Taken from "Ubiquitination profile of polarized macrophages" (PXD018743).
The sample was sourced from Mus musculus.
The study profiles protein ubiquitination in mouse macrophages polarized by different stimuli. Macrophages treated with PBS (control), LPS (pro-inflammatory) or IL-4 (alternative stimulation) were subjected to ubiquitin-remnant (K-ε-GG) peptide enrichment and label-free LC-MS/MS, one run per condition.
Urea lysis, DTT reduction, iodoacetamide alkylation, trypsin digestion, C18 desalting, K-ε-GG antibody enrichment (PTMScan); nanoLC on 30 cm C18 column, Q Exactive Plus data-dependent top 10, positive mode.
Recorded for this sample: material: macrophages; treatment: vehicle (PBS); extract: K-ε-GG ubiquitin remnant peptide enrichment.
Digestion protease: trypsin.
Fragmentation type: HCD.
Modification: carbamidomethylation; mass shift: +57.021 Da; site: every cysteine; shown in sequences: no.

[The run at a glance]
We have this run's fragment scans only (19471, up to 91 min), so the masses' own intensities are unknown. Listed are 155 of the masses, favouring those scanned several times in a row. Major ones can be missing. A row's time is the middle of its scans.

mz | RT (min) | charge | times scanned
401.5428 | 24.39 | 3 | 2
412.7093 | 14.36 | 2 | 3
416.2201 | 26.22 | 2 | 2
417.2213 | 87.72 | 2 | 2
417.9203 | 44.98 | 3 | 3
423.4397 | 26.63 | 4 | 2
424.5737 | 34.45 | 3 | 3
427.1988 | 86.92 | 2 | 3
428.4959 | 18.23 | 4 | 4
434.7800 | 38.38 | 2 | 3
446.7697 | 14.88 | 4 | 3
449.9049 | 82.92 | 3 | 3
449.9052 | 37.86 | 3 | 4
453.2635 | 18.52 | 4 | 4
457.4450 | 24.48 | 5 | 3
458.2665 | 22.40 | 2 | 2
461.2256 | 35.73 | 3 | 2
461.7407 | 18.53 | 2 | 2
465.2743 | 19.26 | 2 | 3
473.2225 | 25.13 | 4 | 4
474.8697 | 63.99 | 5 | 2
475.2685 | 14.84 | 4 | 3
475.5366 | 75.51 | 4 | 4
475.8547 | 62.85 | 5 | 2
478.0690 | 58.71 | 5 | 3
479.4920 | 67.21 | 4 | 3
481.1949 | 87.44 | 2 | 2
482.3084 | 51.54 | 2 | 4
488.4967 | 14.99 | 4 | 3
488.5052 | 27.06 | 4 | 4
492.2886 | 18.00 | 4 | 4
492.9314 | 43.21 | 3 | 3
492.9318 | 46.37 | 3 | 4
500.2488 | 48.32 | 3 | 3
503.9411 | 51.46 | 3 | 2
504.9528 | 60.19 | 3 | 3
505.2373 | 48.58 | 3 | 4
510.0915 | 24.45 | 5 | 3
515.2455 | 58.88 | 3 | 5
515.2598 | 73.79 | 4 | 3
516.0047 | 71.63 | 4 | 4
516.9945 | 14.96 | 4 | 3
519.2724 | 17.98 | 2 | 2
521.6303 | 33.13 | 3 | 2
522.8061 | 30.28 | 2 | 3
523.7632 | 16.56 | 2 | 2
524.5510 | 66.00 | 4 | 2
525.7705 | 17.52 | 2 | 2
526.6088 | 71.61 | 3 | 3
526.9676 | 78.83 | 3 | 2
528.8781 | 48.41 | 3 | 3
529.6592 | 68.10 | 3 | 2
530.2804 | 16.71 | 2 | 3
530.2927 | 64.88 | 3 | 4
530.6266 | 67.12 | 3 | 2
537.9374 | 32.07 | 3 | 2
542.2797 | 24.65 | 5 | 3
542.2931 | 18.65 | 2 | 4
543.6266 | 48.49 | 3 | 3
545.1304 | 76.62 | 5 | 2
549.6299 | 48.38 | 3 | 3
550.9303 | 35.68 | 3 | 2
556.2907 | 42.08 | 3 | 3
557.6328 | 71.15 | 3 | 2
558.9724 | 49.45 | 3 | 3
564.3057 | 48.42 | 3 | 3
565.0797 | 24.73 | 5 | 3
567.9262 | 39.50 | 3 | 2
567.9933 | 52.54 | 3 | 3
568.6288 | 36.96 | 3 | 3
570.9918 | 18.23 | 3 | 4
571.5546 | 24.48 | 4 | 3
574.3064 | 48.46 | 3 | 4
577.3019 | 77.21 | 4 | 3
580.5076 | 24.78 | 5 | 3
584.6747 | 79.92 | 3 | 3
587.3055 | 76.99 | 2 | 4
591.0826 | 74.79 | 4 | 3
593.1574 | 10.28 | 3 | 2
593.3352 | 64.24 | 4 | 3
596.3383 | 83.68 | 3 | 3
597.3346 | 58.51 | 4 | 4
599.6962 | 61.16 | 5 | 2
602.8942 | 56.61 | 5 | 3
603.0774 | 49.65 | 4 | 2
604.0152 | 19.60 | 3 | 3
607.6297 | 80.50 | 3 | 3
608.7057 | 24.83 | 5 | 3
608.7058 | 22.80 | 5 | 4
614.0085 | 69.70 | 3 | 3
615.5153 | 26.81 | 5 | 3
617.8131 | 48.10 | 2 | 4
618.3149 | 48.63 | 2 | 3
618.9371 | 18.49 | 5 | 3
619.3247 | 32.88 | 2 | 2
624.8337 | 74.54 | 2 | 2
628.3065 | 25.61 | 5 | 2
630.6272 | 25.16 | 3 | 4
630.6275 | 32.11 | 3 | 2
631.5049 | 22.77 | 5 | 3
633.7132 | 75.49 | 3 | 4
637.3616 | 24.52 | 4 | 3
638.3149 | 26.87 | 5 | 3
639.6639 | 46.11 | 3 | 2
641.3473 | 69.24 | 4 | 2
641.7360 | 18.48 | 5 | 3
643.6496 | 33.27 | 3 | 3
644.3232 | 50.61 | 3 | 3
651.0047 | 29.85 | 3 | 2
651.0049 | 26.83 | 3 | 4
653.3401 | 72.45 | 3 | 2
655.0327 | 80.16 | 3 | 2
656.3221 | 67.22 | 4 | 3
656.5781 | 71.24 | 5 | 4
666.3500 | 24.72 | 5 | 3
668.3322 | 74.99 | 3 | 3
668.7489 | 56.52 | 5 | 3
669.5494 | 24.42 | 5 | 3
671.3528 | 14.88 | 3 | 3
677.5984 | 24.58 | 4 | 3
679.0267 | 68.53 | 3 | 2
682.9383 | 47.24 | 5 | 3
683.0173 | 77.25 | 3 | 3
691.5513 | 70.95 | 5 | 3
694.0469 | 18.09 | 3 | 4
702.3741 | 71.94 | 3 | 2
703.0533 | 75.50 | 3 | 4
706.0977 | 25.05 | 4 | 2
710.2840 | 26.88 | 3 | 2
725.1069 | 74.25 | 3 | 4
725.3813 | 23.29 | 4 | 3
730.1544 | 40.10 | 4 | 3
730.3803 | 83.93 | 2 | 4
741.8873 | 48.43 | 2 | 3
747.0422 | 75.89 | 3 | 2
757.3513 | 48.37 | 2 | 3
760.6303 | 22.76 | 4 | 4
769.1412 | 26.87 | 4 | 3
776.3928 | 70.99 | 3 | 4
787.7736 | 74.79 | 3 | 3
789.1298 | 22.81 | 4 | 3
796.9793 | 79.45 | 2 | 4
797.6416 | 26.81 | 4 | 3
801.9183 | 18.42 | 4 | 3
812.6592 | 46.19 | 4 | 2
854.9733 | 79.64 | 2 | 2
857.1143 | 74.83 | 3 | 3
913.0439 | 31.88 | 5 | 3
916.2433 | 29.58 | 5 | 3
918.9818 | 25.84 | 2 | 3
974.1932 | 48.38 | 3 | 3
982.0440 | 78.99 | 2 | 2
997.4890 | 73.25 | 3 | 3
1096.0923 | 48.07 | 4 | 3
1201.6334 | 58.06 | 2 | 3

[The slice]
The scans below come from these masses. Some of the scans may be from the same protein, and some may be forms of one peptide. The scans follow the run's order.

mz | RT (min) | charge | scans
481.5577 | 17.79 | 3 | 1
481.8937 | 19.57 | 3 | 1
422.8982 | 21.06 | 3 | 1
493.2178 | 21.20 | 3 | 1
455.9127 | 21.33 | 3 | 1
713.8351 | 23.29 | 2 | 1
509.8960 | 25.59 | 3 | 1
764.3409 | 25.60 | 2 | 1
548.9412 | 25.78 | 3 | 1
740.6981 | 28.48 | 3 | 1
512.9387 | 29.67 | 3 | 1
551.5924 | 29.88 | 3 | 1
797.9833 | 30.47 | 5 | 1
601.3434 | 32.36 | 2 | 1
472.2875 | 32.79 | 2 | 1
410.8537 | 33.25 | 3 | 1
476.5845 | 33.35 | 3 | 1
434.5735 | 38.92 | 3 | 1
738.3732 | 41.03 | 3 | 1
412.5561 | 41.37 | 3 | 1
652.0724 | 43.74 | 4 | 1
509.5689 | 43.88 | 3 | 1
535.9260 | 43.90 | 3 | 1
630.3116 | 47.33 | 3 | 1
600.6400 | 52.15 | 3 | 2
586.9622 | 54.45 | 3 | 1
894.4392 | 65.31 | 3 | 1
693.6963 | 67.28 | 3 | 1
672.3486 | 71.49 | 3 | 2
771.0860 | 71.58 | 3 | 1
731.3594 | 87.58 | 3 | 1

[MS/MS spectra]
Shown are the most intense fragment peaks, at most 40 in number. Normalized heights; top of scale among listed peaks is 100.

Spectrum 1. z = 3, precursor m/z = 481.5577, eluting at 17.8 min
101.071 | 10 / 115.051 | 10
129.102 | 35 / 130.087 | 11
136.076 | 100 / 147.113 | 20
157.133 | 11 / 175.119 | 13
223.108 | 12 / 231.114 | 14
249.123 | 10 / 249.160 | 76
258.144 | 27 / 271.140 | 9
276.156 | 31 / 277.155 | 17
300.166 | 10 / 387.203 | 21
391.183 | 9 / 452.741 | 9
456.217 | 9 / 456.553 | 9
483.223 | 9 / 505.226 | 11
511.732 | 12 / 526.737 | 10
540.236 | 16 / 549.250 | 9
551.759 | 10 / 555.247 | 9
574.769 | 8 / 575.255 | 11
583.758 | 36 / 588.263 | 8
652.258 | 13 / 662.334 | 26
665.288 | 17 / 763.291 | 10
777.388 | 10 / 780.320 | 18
Sequence: IYSGK(+114.04)QM(+15.99)NDEK
Reliability: almost certain
From: Ubiquitin-like protein NEDD8 (Nedd8, P29595)
What each peak is:
136.076	imm(Y)
249.160	a(2)
583.758	y(9)^2
129.102	y(1)-H2O
276.156	y(2)
258.144	y(2)-H2O
387.203	b(6)-H2O^2
147.113	y(1)
780.320	y(6)
665.288	y(10)^2
277.155	b(2)
652.258	y(5)
511.732	y(7)^2
505.226	y(4)
130.087	y(1)-NH3
575.255	b(9)-H2O^2
101.071	imm(Q)
763.291	y(6)-NH3
300.166	internal-GK(+114.04)
551.759	y(9)-CH4SO^2
391.183	y(3)
588.263	y(5)-CH4SO

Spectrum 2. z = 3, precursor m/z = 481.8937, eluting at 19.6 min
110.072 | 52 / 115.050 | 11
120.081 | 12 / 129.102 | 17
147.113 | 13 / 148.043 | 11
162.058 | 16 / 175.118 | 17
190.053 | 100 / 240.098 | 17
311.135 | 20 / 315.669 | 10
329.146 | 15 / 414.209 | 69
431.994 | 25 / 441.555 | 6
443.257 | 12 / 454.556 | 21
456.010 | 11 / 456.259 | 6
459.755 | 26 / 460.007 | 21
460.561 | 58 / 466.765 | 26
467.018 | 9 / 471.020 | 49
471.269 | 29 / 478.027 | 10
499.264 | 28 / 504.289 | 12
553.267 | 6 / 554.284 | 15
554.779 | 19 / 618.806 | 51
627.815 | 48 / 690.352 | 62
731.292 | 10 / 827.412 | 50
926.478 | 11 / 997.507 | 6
Sequence: (+42.01)-M(+15.99)EQAVHGESK(+114.04)R
Reliability: almost certain
From: Sterol-4-alpha-carboxylate 3-dehydrogenase, decarboxylating (Nsdhl, Q9R1J0)
What each peak is:
190.053	b(1)
414.209	y(6)^2
690.352	y(5)
460.561	prec-CH4SO^3
110.072	imm(H)
618.806	y(10)-H2O^2
827.412	y(6)
627.815	y(10)^2
499.264	y(8)^2
311.135	internal-EQA-H2O
554.779	y(9)-NH3^2
175.118	y(1)
162.058	a(1)
329.146	internal-EQA
554.284	y(9)-H2O^2
504.289	y(3)
926.478	y(7)
997.507	y(8)

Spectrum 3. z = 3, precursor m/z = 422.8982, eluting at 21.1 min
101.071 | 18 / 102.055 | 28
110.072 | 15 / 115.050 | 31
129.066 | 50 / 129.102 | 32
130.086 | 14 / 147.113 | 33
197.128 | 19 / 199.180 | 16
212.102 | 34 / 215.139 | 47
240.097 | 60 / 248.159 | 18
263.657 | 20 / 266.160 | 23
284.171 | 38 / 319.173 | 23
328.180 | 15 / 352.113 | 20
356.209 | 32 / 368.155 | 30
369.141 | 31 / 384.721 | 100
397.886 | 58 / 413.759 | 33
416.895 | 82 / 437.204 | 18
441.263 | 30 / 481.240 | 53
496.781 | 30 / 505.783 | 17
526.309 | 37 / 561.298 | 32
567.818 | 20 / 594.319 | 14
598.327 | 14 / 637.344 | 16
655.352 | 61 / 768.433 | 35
Sequence: QQEILEK(+114.04)HK
Reliability: almost certain
From: Tetratricopeptide repeat protein 17 (Ttc17, E9PVB5)
What each peak is:
384.721	y(5)^2
416.895	prec-H2O^3
655.352	y(4)
240.097	b(2)-NH3
481.240	b(4)-H2O
284.171	y(2)
526.309	y(3)
768.433	y(5)
147.113	y(1)
561.298	y(8)-NH3^2
129.102	y(1)-H2O
369.141	b(3)-NH3
368.155	b(3)-H2O
496.781	y(7)-H2O^2
441.263	y(6)^2
102.055	imm(E)
319.173	y(4)-H2O^2
266.160	y(2)-H2O
263.657	y(3)^2
101.071	a(1)
505.783	y(7)^2
637.344	y(4)-H2O
328.180	y(4)^2
110.072	imm(H)
594.319	b(5)-H2O
130.086	y(1)-NH3

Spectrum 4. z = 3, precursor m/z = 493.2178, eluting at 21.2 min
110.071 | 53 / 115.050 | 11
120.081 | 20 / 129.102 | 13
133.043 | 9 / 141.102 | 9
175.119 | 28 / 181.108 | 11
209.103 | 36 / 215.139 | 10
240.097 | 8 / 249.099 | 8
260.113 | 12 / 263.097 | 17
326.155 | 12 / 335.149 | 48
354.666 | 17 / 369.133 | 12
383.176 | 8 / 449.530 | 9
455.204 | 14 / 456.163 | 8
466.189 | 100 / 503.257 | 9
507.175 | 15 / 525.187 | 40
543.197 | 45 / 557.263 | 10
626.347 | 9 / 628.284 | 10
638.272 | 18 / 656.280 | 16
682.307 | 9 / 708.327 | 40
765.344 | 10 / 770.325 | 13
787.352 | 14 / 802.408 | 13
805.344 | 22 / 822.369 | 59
Sequence: HACSSINK(+114.04)MCR
Reliability: almost certain
From: Exportin-5 (Xpo5, Q924C1)
What each peak is:
466.189	y(3)
822.369	y(5)
110.071	imm(H)
335.149	y(2)
543.197	b(5)
525.187	b(5)-H2O
708.327	y(4)
209.103	b(2)
175.119	y(1)
805.344	y(5)-NH3
638.272	b(6)-H2O
263.097	b(5)-H2O^2
354.666	y(4)^2
656.280	b(6)
770.325	b(7)
369.133	b(3)
181.108	a(2)
628.284	a(6)
133.043	imm(C(cam))
456.163	b(4)

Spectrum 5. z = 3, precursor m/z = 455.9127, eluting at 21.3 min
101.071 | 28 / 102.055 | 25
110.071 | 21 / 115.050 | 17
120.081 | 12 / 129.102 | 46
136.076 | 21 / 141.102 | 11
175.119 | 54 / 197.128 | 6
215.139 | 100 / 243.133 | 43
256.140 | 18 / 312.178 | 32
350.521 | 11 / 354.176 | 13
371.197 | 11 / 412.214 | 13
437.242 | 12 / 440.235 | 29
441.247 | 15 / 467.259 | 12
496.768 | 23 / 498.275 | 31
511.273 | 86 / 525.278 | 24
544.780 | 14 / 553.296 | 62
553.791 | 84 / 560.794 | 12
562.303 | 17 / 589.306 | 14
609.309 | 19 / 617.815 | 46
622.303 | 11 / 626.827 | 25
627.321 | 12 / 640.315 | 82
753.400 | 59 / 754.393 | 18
Sequence: LEQK(+114.04)LEAQHR
Reliability: almost certain
From: Tetratricopeptide repeat protein 17 (Ttc17, E9PVB5)
What each peak is:
215.139	a(2)
511.273	y(4)
553.791	y(8)-NH3^2
640.315	y(5)
553.296	y(8)-H2O^2
753.400	y(6)
175.119	y(1)
617.815	y(9)-H2O^2
243.133	b(2)
312.178	y(2)
498.275	y(7)^2
440.235	y(3)
101.071	imm(Q)
102.055	imm(E)
626.827	y(9)^2
110.071	imm(H)
256.140	y(4)^2
562.303	y(8)^2
371.197	b(3)
622.303	y(5)-H2O

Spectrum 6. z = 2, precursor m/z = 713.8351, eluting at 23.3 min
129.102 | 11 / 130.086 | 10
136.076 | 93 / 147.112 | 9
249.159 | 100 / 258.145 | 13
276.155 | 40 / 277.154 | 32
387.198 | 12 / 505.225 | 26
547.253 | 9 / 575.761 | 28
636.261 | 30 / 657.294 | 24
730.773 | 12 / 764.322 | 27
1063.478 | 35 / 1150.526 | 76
Relative to scan 1, this peptide measures about 16.00 Da lighter. The peaks in common include that scan's b(2), y(1), y(2) and y(4). Shifted by that mass, divided by the ion's charge: that scan's y(5) to 636.261, y(6) to 764.322, y(9)^2 to 575.761, y(10)^2 to 657.294.
Sequence: IYSGK(+114.04)QMNDEK
Reliability: almost certain
From: Ubiquitin-like protein NEDD8 (Nedd8, P29595)
What each peak is:
249.159	a(2)
136.076	imm(Y)
1150.526	y(9)
276.155	y(2)
1063.478	y(8)
277.154	b(2)
636.261	y(5)
575.761	y(9)^2
764.322	y(6)
505.225	y(4)
657.294	y(10)^2
258.145	y(2)-H2O
387.198	b(6)-H2O^2
129.102	y(1)-H2O
130.086	y(1)-NH3
147.112	y(1)

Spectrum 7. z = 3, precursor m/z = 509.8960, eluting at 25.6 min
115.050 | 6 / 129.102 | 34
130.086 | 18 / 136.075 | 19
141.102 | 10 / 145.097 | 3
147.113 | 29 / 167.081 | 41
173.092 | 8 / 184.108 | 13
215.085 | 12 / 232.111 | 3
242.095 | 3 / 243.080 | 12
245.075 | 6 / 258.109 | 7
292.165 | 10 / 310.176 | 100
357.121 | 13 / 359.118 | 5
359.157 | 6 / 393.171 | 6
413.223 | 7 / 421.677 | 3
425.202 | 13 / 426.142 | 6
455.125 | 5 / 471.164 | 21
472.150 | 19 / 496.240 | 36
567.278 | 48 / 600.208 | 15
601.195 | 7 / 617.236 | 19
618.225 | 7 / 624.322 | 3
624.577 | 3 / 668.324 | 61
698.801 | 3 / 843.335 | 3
Sequence: QMNDEK(+114.04)TAADYK
Reliability: almost certain
From: Ubiquitin-like protein NEDD8 (Nedd8, P29595)
What each peak is:
310.176	y(2)
668.324	y(6)
567.278	y(5)
496.240	y(4)
129.102	y(1)-H2O
147.113	y(1)
471.164	b(4)-H2O
136.075	imm(Y)
472.150	b(4)-NH3
130.086	y(1)-NH3
600.208	b(5)-H2O
357.121	b(3)-NH3
425.202	y(3)
243.080	b(2)-NH3
292.165	y(2)-H2O
173.092	internal-TA
601.195	b(5)-NH3
258.109	internal-AAD
359.157	internal-TAAD
245.075	internal-DE
359.118	internal-NDE
145.097	internal-TA-CO
232.111	a(2)
242.095	b(2)-H2O
843.335	b(6)-NH3
421.677	b(6)-H2O^2

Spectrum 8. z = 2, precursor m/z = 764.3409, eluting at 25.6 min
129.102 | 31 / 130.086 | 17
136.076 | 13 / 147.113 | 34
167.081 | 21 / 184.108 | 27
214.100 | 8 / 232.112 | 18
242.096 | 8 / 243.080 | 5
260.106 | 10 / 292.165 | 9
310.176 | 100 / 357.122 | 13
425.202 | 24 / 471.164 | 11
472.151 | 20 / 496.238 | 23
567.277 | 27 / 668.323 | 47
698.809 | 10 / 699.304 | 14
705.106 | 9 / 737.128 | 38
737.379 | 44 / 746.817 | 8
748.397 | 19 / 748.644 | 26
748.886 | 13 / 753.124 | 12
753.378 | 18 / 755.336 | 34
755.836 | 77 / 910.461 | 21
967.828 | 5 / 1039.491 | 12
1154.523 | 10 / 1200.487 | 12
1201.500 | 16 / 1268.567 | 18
Same neutral mass as scan 7, at another charge and at about the same time. Recurring here: that scan's y(1), y(2), y(3), y(4), y(5) and y(6).
Sequence: QMNDEK(+114.04)TAADYK
Reliability: almost certain
From: Ubiquitin-like protein NEDD8 (Nedd8, P29595)
What each peak is:
310.176	y(2)
668.323	y(6)
147.113	y(1)
755.336	prec-H2O^2
129.102	y(1)-H2O
567.277	y(5)
425.202	y(3)
496.238	y(4)
910.461	y(7)
472.151	b(4)-NH3
1268.567	y(10)
232.112	a(2)
130.086	y(1)-NH3
1201.500	b(10)-H2O 13C
136.076	imm(Y)
357.122	b(3)-NH3
1200.487	b(10)-H2O
1039.491	y(8)
471.164	b(4)-H2O
260.106	b(2)
1154.523	y(9)
292.165	y(2)-H2O
242.096	b(2)-H2O
243.080	b(2)-NH3

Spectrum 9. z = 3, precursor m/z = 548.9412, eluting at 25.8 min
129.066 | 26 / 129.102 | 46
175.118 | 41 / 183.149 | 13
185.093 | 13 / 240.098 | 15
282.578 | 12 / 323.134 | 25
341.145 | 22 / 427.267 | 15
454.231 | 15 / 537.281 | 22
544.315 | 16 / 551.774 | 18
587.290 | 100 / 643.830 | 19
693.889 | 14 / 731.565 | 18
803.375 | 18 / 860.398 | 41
Sequence: ETQIAK(+114.04)GHEQSFR
Reliability: almost certain
From: H-2 class I histocompatibility antigen, Q7 alpha chain (H2-Q7, P14429) (or a close relative)
What each peak is:
587.290	y(9)^2
860.398	y(7)
175.118	y(1)
537.281	y(4)
341.145	b(3)-H2O
643.830	y(10)^2
803.375	y(6)
551.774	y(8)^2
427.267	internal-IAK(+114.04)
454.231	b(4)-H2O

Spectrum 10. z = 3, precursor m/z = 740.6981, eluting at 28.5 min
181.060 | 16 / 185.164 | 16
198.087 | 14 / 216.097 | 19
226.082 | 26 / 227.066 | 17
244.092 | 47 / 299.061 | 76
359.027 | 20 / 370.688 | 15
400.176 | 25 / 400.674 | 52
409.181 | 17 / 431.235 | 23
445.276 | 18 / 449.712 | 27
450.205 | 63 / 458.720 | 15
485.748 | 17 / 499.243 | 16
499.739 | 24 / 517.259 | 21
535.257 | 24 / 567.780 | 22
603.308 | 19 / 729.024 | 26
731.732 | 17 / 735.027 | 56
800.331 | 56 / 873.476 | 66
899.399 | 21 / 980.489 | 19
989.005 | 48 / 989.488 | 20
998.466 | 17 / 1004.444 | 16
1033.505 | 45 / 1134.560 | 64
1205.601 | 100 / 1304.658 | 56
Sequence: QDPTHTHVVATCGK(+114.04)ENALK
Reliability: more likely than not
Alternative assignments: QDPTHTHVVATCGKENALK(+114.04) - less likely
Positional isomers that this scan does not fully resolve.
From: WD repeat-containing protein 74 (Wdr74, Q8VCG3)
What each peak is (first sequence):
1205.601	y(10)
873.476	y(7)
1134.560	y(9)
450.205	b(8)-NH3^2
1304.658	y(11)
800.331	b(7)-NH3
735.027	prec-NH3^3
400.674	b(7)-NH3^2
989.005	y(17)^2
244.092	b(2)
1033.505	y(8)
449.712	b(8)-H2O^2
226.082	b(2)-H2O
400.176	b(7)-H2O^2
535.257	b(10)-NH3^2
499.739	b(9)-NH3^2
567.780	y(9)^2
517.259	y(8)^2
899.399	b(8)-NH3
980.489	y(17)-NH3^2
216.097	a(2)
603.308	y(10)^2
445.276	y(4)
227.066	b(2)-NH3
998.466	b(9)-NH3
409.181	b(7)^2
499.243	b(9)-H2O^2
458.720	b(8)^2

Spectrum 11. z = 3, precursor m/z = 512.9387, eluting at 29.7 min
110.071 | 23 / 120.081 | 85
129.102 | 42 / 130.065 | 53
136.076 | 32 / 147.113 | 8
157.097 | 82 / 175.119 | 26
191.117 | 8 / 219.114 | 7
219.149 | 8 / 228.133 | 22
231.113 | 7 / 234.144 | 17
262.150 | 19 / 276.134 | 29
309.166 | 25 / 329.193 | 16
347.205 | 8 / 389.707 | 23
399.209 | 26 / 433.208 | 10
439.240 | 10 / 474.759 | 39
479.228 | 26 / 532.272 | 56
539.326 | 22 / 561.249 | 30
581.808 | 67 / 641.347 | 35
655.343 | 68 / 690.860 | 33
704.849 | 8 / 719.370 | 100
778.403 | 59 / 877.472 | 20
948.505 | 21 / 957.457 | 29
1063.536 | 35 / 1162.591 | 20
Sequence: VGAFVDAVHK(+114.04)HSR
Reliability: almost certain
From: Uroporphyrinogen decarboxylase (Urod, P70697)
What each peak is:
719.370	y(12)^2
120.081	imm(F)
157.097	b(2)
655.343	y(10)^2
581.808	y(9)^2
778.403	y(5)
532.272	y(8)^2
129.102	a(2)
474.759	y(7)^2
641.347	y(4)
1063.536	y(8)
690.860	y(11)^2
276.134	internal-GAF
399.209	y(3)
175.119	y(1)
389.707	y(5)^2
110.071	imm(H)
228.133	b(3)
948.505	y(7)
877.472	y(6)
262.150	y(2)
433.208	internal-AFVD
439.240	y(6)^2
191.117	internal-AF-CO
219.114	internal-AF

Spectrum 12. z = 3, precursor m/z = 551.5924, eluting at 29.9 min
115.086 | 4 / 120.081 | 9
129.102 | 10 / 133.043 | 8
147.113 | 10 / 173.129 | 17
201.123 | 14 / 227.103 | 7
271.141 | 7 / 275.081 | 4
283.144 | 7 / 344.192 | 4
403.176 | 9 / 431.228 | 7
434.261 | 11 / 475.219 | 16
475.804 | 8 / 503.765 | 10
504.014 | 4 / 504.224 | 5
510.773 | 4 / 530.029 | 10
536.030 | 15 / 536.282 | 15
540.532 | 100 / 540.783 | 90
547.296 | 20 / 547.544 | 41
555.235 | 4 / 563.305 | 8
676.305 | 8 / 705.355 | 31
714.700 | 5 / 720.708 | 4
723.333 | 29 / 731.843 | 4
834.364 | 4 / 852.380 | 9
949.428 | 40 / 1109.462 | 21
Sequence: LSTK(+114.04)CPECESSLK
Reliability: almost certain
From: Tetratricopeptide repeat protein 17 (Ttc17, E9PVB5)
What each peak is:
949.428	y(8)
723.333	y(6)
1109.462	y(9)
173.129	a(2)
475.219	y(8)^2
201.123	b(2)
434.261	y(4)
129.102	y(1)-H2O
147.113	y(1)
852.380	y(7)
563.305	y(5)
676.305	y(10)^2
133.043	imm(C(cam))
431.228	internal-STK(+114.04)
504.224	internal-TK(+114.04)C
834.364	y(7)-H2O
555.235	y(9)^2

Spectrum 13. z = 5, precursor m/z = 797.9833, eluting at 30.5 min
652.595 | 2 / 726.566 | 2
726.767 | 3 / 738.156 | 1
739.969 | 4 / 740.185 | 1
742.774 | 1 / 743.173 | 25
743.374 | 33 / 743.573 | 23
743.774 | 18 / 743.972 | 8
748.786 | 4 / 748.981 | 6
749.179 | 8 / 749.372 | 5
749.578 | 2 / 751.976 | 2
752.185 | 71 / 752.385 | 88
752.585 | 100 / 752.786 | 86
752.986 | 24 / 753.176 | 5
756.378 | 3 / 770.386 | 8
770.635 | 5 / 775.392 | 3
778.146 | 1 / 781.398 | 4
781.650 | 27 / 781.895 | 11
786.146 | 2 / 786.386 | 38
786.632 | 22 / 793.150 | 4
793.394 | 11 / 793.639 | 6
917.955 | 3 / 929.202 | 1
Sequence: no confident match

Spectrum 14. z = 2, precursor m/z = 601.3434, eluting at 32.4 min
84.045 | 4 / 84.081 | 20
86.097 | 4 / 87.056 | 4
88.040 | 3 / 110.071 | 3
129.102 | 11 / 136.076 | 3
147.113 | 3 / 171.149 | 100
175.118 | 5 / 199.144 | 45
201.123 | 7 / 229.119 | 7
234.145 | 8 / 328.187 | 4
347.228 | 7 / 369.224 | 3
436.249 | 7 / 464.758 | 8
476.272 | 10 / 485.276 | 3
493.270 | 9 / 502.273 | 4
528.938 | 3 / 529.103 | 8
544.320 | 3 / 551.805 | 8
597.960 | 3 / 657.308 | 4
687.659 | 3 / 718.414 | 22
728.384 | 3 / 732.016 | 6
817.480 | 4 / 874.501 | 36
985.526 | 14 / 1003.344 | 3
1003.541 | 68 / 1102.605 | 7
Sequence: VVEGVK(+114.04)ELSK
Reliability: almost certain
From: DNA-directed RNA polymerase II subunit RPB1 (Polr2a, P08775)
What each peak is:
171.149	a(2)
1003.541	y(8)
199.144	b(2)
874.501	y(7)
718.414	y(5)
84.081	imm(K-NH3)
985.526	y(8)-H2O
129.102	y(1)-H2O
476.272	y(4)
493.270	y(8)-H2O^2
234.145	y(2)
551.805	y(9)^2
1102.605	y(9)
347.228	y(3)
229.119	internal-VE
201.123	internal-LS
86.097	imm(L/I)
817.480	y(6)
502.273	y(8)^2
84.045	imm(E-H2O)
328.187	b(3)
147.113	y(1)

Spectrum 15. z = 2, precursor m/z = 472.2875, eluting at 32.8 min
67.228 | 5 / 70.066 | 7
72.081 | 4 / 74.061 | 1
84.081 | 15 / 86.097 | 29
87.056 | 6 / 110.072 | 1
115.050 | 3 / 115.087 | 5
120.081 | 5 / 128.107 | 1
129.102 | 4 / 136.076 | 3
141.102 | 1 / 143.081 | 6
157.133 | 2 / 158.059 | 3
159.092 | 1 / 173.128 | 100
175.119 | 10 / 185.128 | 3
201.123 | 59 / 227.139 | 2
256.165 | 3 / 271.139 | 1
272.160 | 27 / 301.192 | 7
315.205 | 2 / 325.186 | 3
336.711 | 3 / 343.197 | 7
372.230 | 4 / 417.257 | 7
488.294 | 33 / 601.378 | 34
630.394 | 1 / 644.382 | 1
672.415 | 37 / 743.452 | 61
Sequence: SLAALAK(+114.04)R
Reliability: almost certain
From: Large ribosomal subunit protein bL20m (Mrpl20, Q9CQL4)
What each peak is:
173.128	a(2)
743.452	y(6)
201.123	b(2)
672.415	y(5)
601.378	y(4)
488.294	y(3)
86.097	imm(L/I)
272.160	b(3)
175.119	y(1)
301.192	y(4)^2
343.197	b(4)
417.257	y(2)
143.081	internal-AA
115.087	internal-AA-CO
372.230	y(6)^2
256.165	internal-LAA
336.711	y(5)^2
185.128	internal-LA
325.186	b(4)-H2O
315.205	a(4)
157.133	internal-LA-CO

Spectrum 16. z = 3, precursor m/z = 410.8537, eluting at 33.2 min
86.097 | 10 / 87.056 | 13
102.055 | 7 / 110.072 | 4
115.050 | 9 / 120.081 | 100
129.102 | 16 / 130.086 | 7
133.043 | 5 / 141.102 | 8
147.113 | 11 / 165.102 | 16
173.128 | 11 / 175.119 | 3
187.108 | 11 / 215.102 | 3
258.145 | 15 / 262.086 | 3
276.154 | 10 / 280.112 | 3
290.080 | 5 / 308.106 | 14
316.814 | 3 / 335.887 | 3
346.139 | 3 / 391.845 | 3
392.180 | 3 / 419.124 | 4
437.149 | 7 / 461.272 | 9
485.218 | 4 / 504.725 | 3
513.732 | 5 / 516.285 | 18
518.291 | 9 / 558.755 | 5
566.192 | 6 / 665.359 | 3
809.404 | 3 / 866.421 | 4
Sequence: FCEEFK(+114.04)EK
Reliability: almost certain
From: Exportin-5 (Xpo5, Q924C1)
What each peak is:
120.081	imm(F)
129.102	y(1)-H2O
258.145	y(2)-H2O
308.106	b(2)
147.113	y(1)
276.154	y(2)
518.291	y(3)
102.055	imm(E)
437.149	b(3)
130.086	y(1)-NH3
566.192	b(4)
133.043	imm(C(cam))
290.080	internal-CE
419.124	internal-CEE
280.112	a(2)
262.086	internal-CE-CO
665.359	y(4)

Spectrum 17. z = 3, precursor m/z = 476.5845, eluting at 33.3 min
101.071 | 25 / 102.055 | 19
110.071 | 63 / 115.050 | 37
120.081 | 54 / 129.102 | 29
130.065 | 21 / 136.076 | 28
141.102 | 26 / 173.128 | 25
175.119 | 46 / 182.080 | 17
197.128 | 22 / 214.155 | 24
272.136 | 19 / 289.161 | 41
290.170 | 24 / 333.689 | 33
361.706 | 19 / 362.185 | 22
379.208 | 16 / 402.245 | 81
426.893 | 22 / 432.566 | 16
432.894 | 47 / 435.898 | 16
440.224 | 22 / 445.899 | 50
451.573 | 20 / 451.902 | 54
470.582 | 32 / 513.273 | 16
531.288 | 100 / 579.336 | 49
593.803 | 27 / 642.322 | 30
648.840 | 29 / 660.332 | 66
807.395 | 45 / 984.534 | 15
Sequence: QIHK(+114.04)FEELNR
Reliability: almost certain
From: Eukaryotic translation initiation factor 3 subunit L (Eif3l, Q8QZY1)
What each peak is:
531.288	y(4)
402.245	y(3)
660.332	y(5)
110.071	imm(H)
120.081	imm(F)
175.119	y(1)
807.395	y(6)
289.161	y(2)
470.582	prec-H2O^3
642.322	y(5)-H2O
593.803	y(8)^2
101.071	a(1)
214.155	a(2)
362.185	b(3)-NH3
440.224	b(6)-H2O^2
102.055	imm(E)
272.136	y(2)-NH3
379.208	b(3)
513.273	y(4)-H2O

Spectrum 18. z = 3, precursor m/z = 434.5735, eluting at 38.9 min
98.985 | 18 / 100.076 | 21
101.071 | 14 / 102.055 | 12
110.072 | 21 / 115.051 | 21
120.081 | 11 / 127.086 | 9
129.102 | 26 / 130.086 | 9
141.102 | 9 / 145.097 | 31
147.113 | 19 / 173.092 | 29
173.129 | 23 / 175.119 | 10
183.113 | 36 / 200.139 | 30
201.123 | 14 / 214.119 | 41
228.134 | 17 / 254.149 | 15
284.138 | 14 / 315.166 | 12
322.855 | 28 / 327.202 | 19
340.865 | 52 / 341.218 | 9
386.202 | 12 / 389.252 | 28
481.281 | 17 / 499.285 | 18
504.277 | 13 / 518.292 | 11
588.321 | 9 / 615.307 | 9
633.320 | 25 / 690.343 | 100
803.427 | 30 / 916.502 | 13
Sequence: ATVNLLGDEK(+114.04)K
Reliability: almost certain
From: Receptor expression-enhancing protein (Reep5, G3X8R0)
What each peak is:
690.343	y(5)
214.119	internal-VN
183.113	internal-TV-H2O
145.097	a(2)
803.427	y(6)
200.139	internal-NL-CO
173.092	b(2)
389.252	y(2)
129.102	y(1)-H2O
633.320	y(4)
173.129	internal-TV-CO
147.113	y(1)
327.202	internal-VNL
499.285	b(5)
228.134	internal-NL
481.281	b(5)-H2O
254.149	b(3)-H2O
201.123	internal-TV
916.502	y(7)
315.166	internal-TVN
102.055	imm(E)
386.202	b(4)
518.292	y(3)
130.086	y(1)-NH3
615.307	y(4)-H2O
341.218	internal-NLL

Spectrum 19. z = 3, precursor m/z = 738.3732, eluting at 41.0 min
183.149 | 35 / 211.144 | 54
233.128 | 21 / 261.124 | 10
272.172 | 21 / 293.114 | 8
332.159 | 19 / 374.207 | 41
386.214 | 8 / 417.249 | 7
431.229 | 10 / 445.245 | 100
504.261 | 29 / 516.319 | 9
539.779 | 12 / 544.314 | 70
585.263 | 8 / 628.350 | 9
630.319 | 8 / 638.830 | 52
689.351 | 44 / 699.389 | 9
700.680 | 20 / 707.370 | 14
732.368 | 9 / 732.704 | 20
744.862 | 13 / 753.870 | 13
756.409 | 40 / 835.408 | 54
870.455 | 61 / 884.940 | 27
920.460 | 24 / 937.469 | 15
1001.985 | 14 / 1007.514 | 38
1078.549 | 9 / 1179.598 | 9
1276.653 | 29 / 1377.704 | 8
Sequence: no confident match

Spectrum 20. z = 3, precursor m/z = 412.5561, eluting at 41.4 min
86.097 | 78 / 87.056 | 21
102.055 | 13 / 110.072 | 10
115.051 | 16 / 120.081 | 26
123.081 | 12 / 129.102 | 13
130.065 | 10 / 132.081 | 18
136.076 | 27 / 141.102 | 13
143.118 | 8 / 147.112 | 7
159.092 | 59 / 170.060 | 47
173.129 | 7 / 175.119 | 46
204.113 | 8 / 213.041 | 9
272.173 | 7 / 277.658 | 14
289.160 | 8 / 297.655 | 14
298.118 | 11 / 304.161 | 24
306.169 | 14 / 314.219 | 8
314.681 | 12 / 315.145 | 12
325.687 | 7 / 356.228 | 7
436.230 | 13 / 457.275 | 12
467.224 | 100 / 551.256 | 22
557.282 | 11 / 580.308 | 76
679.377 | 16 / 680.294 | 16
Sequence: WQK(+114.04)VLYER
Reliability: almost certain
From: Phosphatidylinositol N-acetylglucosaminyltransferase subunit C (Pigc, Q9CXR4)
What each peak is:
467.224	y(3)
86.097	imm(L/I)
580.308	y(4)
159.092	imm(W)
175.119	y(1)
136.076	imm(Y)
304.161	y(2)
679.377	y(5)
102.055	imm(E)
315.145	b(2)
298.118	b(2)-NH3
557.282	b(3)

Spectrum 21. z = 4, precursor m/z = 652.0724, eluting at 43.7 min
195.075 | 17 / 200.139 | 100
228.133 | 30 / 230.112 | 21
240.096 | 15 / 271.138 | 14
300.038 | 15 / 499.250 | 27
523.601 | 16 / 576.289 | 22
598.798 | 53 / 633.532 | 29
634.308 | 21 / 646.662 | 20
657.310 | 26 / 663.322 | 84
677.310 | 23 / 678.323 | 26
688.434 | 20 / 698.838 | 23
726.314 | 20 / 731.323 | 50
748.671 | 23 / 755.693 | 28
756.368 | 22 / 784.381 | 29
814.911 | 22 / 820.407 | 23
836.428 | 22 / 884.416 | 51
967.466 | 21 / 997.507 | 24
Sequence: NIIHETQMAK(+114.04)EAQLGNHQICR
Reliability: almost certain
From: Tetratricopeptide repeat protein 17 (Ttc17, E9PVB5)
What each peak is:
200.139	a(2)
663.322	y(11)^2
598.798	y(10)^2
884.416	y(7)
228.133	b(2)
784.381	y(12)^2
755.693	y(18)^3
499.250	y(8)^2
997.507	y(8)
836.428	b(7)
576.289	y(4)
967.466	b(8)
230.112	internal-TQ

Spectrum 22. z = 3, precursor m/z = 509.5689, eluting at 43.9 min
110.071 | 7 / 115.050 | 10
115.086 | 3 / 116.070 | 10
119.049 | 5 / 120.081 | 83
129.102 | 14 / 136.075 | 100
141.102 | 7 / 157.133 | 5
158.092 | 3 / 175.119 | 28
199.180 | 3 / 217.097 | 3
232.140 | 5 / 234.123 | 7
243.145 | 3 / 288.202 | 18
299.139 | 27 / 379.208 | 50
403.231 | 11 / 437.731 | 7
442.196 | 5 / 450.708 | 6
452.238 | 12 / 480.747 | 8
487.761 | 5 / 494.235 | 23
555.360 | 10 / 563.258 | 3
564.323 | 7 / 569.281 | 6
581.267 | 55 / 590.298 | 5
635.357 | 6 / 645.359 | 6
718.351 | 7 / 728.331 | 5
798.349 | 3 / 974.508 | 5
Sequence: unassigned

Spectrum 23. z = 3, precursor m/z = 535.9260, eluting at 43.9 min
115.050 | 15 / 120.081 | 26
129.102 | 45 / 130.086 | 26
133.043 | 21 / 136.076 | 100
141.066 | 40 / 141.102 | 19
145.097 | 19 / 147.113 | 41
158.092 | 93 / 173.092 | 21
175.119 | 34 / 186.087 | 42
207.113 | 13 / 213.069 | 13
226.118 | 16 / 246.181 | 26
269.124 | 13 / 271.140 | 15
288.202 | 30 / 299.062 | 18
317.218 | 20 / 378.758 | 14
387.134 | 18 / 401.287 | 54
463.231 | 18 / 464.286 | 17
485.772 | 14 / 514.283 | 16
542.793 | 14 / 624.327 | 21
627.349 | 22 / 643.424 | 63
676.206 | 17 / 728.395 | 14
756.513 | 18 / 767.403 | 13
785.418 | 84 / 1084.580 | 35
Sequence: CPECESSLK(+114.04)LIR
Reliability: highly likely
From: Tetratricopeptide repeat protein 17 (Ttc17, E9PVB5)
What each peak is:
158.092	y(1)-NH3
643.424	y(4)
401.287	y(3)
175.119	y(1)
288.202	y(2)
133.043	a(1)
756.513	y(5)
387.134	b(3)
676.206	b(5)
378.758	y(5)^2

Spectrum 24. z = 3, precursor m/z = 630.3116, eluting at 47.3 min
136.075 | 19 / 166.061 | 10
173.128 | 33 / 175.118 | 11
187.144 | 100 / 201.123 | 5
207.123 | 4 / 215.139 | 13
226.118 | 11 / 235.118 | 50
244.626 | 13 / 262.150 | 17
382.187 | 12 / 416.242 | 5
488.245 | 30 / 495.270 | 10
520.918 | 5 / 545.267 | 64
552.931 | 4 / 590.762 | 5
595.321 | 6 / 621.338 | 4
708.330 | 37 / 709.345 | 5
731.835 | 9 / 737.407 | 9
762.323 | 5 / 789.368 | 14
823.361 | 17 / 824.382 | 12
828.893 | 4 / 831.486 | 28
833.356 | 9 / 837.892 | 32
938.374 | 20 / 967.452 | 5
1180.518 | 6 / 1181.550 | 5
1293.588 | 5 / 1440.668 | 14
Sequence: TLPHFIK(+114.04)DDYGPESR
Reliability: almost certain
From: DNA-directed RNA polymerase II subunit RPB1 (Polr2a, P08775)
What each peak is:
187.144	a(2)
545.267	y(5)
235.118	internal-PH
708.330	y(6)
837.892	y(13)^2
488.245	y(4)
938.374	y(8)
136.075	imm(Y)
823.361	y(7)
262.150	y(2)
1440.668	y(11)
789.368	y(12)^2
244.626	y(4)^2
215.139	b(2)
382.187	internal-PHF
175.118	y(1)
495.270	internal-LPHF
737.407	internal-PHFIK(+114.04)
1180.518	y(9)
1293.588	y(10)
590.762	y(9)^2
207.123	internal-PH-CO
828.893	y(13)-H2O^2

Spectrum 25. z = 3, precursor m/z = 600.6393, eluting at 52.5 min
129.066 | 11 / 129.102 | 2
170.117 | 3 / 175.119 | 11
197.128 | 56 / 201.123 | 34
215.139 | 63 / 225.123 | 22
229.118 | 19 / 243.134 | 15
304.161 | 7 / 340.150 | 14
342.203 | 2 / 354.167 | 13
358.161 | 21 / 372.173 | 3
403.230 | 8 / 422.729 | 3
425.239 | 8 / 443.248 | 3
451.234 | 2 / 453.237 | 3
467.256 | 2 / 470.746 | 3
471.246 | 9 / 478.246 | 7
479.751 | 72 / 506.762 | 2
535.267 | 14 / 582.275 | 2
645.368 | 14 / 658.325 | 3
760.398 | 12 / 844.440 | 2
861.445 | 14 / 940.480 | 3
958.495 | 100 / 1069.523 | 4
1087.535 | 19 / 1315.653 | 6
Sequence: EIEIDIEPTDK(+114.04)VER
Reliability: almost certain
From: Ubiquitin-like protein NEDD8 (Nedd8, P29595)
What each peak is:
958.495	y(7)
479.751	y(7)^2
215.139	a(2)
201.123	internal-ID-CO
225.123	b(2)-H2O
358.161	internal-EID
1087.535	y(8)
229.118	internal-ID
243.134	b(2)
535.267	y(8)-H2O^2
861.445	y(6)
340.150	internal-EID-H2O
645.368	y(4)
354.167	b(3)-H2O
760.398	y(5)
175.119	y(1)
471.246	internal-IEID
403.230	y(3)
304.161	y(2)
1315.653	y(10)
1069.523	y(8)-H2O
372.173	b(3)
940.480	y(7)-H2O
470.746	y(7)-H2O^2
658.325	y(10)^2
342.203	internal-IDI
582.275	b(5)-H2O
467.256	b(4)-H2O

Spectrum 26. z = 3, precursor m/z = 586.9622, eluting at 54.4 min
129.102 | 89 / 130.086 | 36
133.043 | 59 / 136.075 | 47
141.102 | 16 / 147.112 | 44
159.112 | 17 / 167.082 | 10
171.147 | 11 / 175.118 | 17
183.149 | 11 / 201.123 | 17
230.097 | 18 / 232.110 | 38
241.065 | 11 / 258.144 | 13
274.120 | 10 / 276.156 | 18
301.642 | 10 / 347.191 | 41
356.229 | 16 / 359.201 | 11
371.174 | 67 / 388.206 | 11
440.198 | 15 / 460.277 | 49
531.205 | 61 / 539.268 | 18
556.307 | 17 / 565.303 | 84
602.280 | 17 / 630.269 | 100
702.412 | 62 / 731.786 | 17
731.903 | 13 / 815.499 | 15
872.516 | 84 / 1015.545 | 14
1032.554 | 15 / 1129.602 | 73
Sequence: CPICVPCGLK(+114.04)LAEK
Reliability: almost certain
From: Exportin-5 (Xpo5, Q924C1)
What each peak is:
630.269	b(5)
129.102	y(1)-H2O
872.516	y(7)
565.303	y(9)^2
1129.602	y(9)
371.174	b(3)
702.412	y(5)
531.205	b(4)
133.043	a(1)
460.277	y(4)
147.112	y(1)
347.191	y(3)
130.086	y(1)-NH3
230.097	a(2)
276.156	y(2)
602.280	a(5)
556.307	internal-K(+114.04)LAE
356.229	internal-LK(+114.04)
815.499	y(6)
1032.554	y(8)
258.144	y(2)-H2O
274.120	internal-IC

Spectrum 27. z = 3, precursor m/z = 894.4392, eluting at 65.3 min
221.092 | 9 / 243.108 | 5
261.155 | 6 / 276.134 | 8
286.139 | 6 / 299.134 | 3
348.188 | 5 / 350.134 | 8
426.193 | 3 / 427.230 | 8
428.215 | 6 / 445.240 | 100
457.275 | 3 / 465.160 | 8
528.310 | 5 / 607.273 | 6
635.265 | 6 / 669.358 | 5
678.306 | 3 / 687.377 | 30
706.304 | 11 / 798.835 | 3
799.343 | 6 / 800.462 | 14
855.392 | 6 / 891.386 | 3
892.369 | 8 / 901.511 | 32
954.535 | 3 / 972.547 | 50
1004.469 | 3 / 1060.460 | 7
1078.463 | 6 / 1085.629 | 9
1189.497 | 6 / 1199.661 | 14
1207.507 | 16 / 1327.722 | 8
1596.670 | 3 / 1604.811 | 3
Sequence: YGEDGLAGESVEFQNLATLK(+114.04)PSNK
Reliability: almost certain
From: DNA-directed RNA polymerase II subunit RPB1 (Polr2a, P08775)
What each peak is:
445.240	y(4)
972.547	y(8)
901.511	y(7)
687.377	y(5)
1207.507	b(12)
800.462	y(6)
1199.661	y(10)
706.304	b(7)
1085.629	y(9)
221.092	b(2)
465.160	b(4)
350.134	b(3)
892.369	b(9)
427.230	y(4)-H2O
276.134	internal-FQ
1327.722	y(11)
1060.460	b(11)-H2O
635.265	b(6)
1078.463	b(11)
428.215	y(4)-NH3
607.273	a(6)
1189.497	b(12)-H2O
286.139	internal-DGL
261.155	y(2)
528.310	internal-ATLK(+114.04)
348.188	y(3)
243.108	internal-QN
457.275	internal-TLK(+114.04)
954.535	y(8)-H2O
678.306	a(7)
1596.670	b(15)
299.134	internal-PSN

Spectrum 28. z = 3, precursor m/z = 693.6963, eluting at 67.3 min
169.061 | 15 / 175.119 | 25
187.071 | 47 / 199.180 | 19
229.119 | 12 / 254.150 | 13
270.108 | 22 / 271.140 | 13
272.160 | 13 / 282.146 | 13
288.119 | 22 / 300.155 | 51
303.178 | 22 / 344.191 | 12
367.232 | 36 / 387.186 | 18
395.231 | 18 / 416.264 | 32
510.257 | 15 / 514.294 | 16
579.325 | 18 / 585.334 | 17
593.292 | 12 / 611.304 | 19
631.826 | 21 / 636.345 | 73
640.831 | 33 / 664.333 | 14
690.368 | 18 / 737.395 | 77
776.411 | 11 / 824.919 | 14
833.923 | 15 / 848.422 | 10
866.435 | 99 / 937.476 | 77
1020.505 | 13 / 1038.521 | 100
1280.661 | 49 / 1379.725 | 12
Sequence: EGLIDTAVK(+114.04)TAETGYIQR
Reliability: almost certain
From: DNA-directed RNA polymerase II subunit RPB1 (Polr2a, P08775)
What each peak is:
1038.521	y(9)
866.435	y(7)
937.476	y(8)
737.395	y(6)
636.345	y(5)
300.155	b(3)
1280.661	y(10)
187.071	b(2)
640.831	y(10)^2
416.264	y(3)
175.119	y(1)
288.119	internal-DTA
270.108	internal-DTA-H2O
303.178	y(2)
631.826	y(10)-H2O^2
611.304	b(6)-H2O
387.186	internal-DTAV
579.325	y(4)
690.368	y(11)^2
395.231	b(4)-H2O
510.257	b(5)-H2O
833.923	y(14)^2
169.061	b(2)-H2O
824.919	y(14)-H2O^2
272.160	a(3)
282.146	b(3)-H2O
1020.505	y(9)-H2O
344.191	internal-K(+114.04)T
229.119	internal-ID
1379.725	y(11)
776.411	y(13)^2
848.422	y(7)-H2O

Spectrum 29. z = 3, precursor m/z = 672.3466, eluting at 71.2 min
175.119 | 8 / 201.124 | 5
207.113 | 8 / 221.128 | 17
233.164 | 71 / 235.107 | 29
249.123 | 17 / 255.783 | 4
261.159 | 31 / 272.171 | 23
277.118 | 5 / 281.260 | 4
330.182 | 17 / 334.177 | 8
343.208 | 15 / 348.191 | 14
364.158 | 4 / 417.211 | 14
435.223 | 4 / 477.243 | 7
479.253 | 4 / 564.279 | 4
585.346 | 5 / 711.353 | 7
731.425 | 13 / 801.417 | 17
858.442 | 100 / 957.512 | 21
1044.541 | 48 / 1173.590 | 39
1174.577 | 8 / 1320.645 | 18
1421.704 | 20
Sequence: LFSFVTFESVGESK(+114.04)APR
Reliability: almost certain
From: Exportin-5 (Xpo5, Q924C1)
What each peak is:
858.442	y(7)
233.164	a(2)
1044.541	y(9)
1173.590	y(10)
261.159	b(2)
235.107	internal-FS
272.171	y(2)
957.512	y(8)
1421.704	y(12)
1320.645	y(11)
221.128	internal-TF-CO
249.123	internal-TF
330.182	b(3)-H2O
801.417	y(6)
343.208	y(3)
348.191	b(3)
207.113	internal-FS-CO
334.177	internal-SFV
175.119	y(1)
711.353	y(12)^2
201.124	internal-VT
277.118	internal-FE
585.346	y(4)
435.223	internal-SFVT

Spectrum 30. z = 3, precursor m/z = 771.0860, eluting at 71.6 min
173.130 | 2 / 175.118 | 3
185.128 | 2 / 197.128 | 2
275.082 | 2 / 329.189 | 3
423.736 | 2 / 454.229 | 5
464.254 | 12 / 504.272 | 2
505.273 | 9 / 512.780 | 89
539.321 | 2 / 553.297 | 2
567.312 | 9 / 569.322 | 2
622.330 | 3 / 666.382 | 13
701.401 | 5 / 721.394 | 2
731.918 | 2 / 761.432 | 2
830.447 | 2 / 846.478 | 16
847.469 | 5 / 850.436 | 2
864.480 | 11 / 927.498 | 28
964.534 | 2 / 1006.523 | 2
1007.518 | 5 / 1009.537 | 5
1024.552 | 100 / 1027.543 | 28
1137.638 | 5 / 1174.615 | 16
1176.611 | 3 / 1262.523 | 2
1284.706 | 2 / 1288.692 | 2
Sequence: VPLGGELPTYFLPPENK(+114.04)GLR
Reliability: almost certain
From: Tetratricopeptide repeat protein 17 (Ttc17, E9PVB5)
What each peak is:
1024.552	y(8)
512.780	y(8)^2
927.498	y(7)
1027.543	b(10)
1174.615	b(11)
846.478	b(9)-H2O
666.382	b(7)
464.254	y(7)^2
864.480	b(9)
567.312	internal-PLGGEL
1009.537	b(10)-H2O
701.401	y(5)
1007.518	y(8)-NH3
454.229	internal-PLGGE
1137.638	y(9)
175.118	y(1)
830.447	y(6)
1284.706	y(10)
553.297	b(6)
504.272	y(8)-NH3^2
197.128	b(2)
569.322	y(9)^2

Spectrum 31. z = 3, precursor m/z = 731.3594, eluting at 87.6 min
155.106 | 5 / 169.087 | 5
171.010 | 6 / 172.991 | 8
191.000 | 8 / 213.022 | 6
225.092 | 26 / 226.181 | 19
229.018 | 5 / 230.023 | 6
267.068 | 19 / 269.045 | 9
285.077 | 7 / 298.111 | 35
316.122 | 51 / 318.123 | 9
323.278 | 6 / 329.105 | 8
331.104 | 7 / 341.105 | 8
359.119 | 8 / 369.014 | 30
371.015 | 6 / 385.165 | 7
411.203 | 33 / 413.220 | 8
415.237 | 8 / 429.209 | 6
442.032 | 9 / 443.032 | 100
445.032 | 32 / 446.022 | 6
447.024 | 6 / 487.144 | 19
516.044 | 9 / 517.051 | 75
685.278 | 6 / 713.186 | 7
Sequence: no peptide assigned

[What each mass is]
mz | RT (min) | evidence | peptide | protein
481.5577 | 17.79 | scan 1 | IYSGK(+114.04)QM(+15.99)NDEK | Nedd8
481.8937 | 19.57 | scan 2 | (+42.01)-M(+15.99)EQAVHGESK(+114.04)R | Nsdhl
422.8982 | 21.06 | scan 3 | QQEILEK(+114.04)HK | Ttc17
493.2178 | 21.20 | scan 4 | HACSSINK(+114.04)MCR | Xpo5
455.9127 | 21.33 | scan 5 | LEQK(+114.04)LEAQHR | Ttc17
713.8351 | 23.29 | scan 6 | IYSGK(+114.04)QMNDEK | Nedd8
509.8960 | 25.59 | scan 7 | QMNDEK(+114.04)TAADYK | Nedd8
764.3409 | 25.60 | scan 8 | QMNDEK(+114.04)TAADYK | Nedd8
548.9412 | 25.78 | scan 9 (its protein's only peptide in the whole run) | ETQIAK(+114.04)GHEQSFR | H2-Q7 (or a close relative) (rests on one peptide)
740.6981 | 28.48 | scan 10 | QDPTHTHVVATCGK(+114.04)ENALK (site uncertain) | Wdr74
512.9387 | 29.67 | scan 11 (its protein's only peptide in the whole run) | VGAFVDAVHK(+114.04)HSR | Urod (rests on one peptide)
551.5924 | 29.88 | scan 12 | LSTK(+114.04)CPECESSLK | Ttc17
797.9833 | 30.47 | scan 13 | not assigned | -
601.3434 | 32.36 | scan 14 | VVEGVK(+114.04)ELSK | Polr2a
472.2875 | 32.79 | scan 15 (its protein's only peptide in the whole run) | SLAALAK(+114.04)R | Mrpl20 (rests on one peptide)
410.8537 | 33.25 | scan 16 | FCEEFK(+114.04)EK | Xpo5
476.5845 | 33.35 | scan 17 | QIHK(+114.04)FEELNR | Eif3l
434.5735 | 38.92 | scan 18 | ATVNLLGDEK(+114.04)K | Reep5
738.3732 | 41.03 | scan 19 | not assigned | -
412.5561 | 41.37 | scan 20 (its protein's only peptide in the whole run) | WQK(+114.04)VLYER | Pigc (rests on one peptide)
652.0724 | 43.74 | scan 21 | NIIHETQMAK(+114.04)EAQLGNHQICR | Ttc17
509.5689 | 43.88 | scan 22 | not assigned | -
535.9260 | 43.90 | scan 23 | CPECESSLK(+114.04)LIR | Ttc17
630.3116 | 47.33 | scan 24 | TLPHFIK(+114.04)DDYGPESR | Polr2a
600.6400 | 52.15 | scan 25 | EIEIDIEPTDK(+114.04)VER | Nedd8
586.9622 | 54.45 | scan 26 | CPICVPCGLK(+114.04)LAEK | Xpo5
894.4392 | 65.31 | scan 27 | YGEDGLAGESVEFQNLATLK(+114.04)PSNK | Polr2a
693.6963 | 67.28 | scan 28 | EGLIDTAVK(+114.04)TAETGYIQR | Polr2a
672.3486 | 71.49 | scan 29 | LFSFVTFESVGESK(+114.04)APR | Xpo5
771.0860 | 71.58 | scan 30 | VPLGGELPTYFLPPENK(+114.04)GLR | Ttc17
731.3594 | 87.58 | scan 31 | not assigned | -

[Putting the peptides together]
- Scans 1, 6, 7, 8 and 25: 3 peptides of Ubiquitin-like protein NEDD8 (Nedd8, P29595). These scans cover residues 12-25 and 44-60 of its 81 residues.
- Scans 3, 5, 12, 21, 23 and 30: 6 peptides of Tetratricopeptide repeat protein 17 (Ttc17, E9PVB5). These scans cover residues 344-353, 375-383, 393-413, 513-532 and 718-733 of its 1198 residues.
- Scans 4, 16, 26 and 29: 4 peptides of Exportin-5 (Xpo5, Q924C1). These scans cover residues 36-57, 577-593 and 603-613 of its 1204 residues.
- Scans 14, 24, 27 and 28: 4 peptides of DNA-directed RNA polymerase II subunit RPB1 (Polr2a, P08775). These scans cover residues 806-820, 845-862, 891-914 and 1009-1018 of its 1970 residues.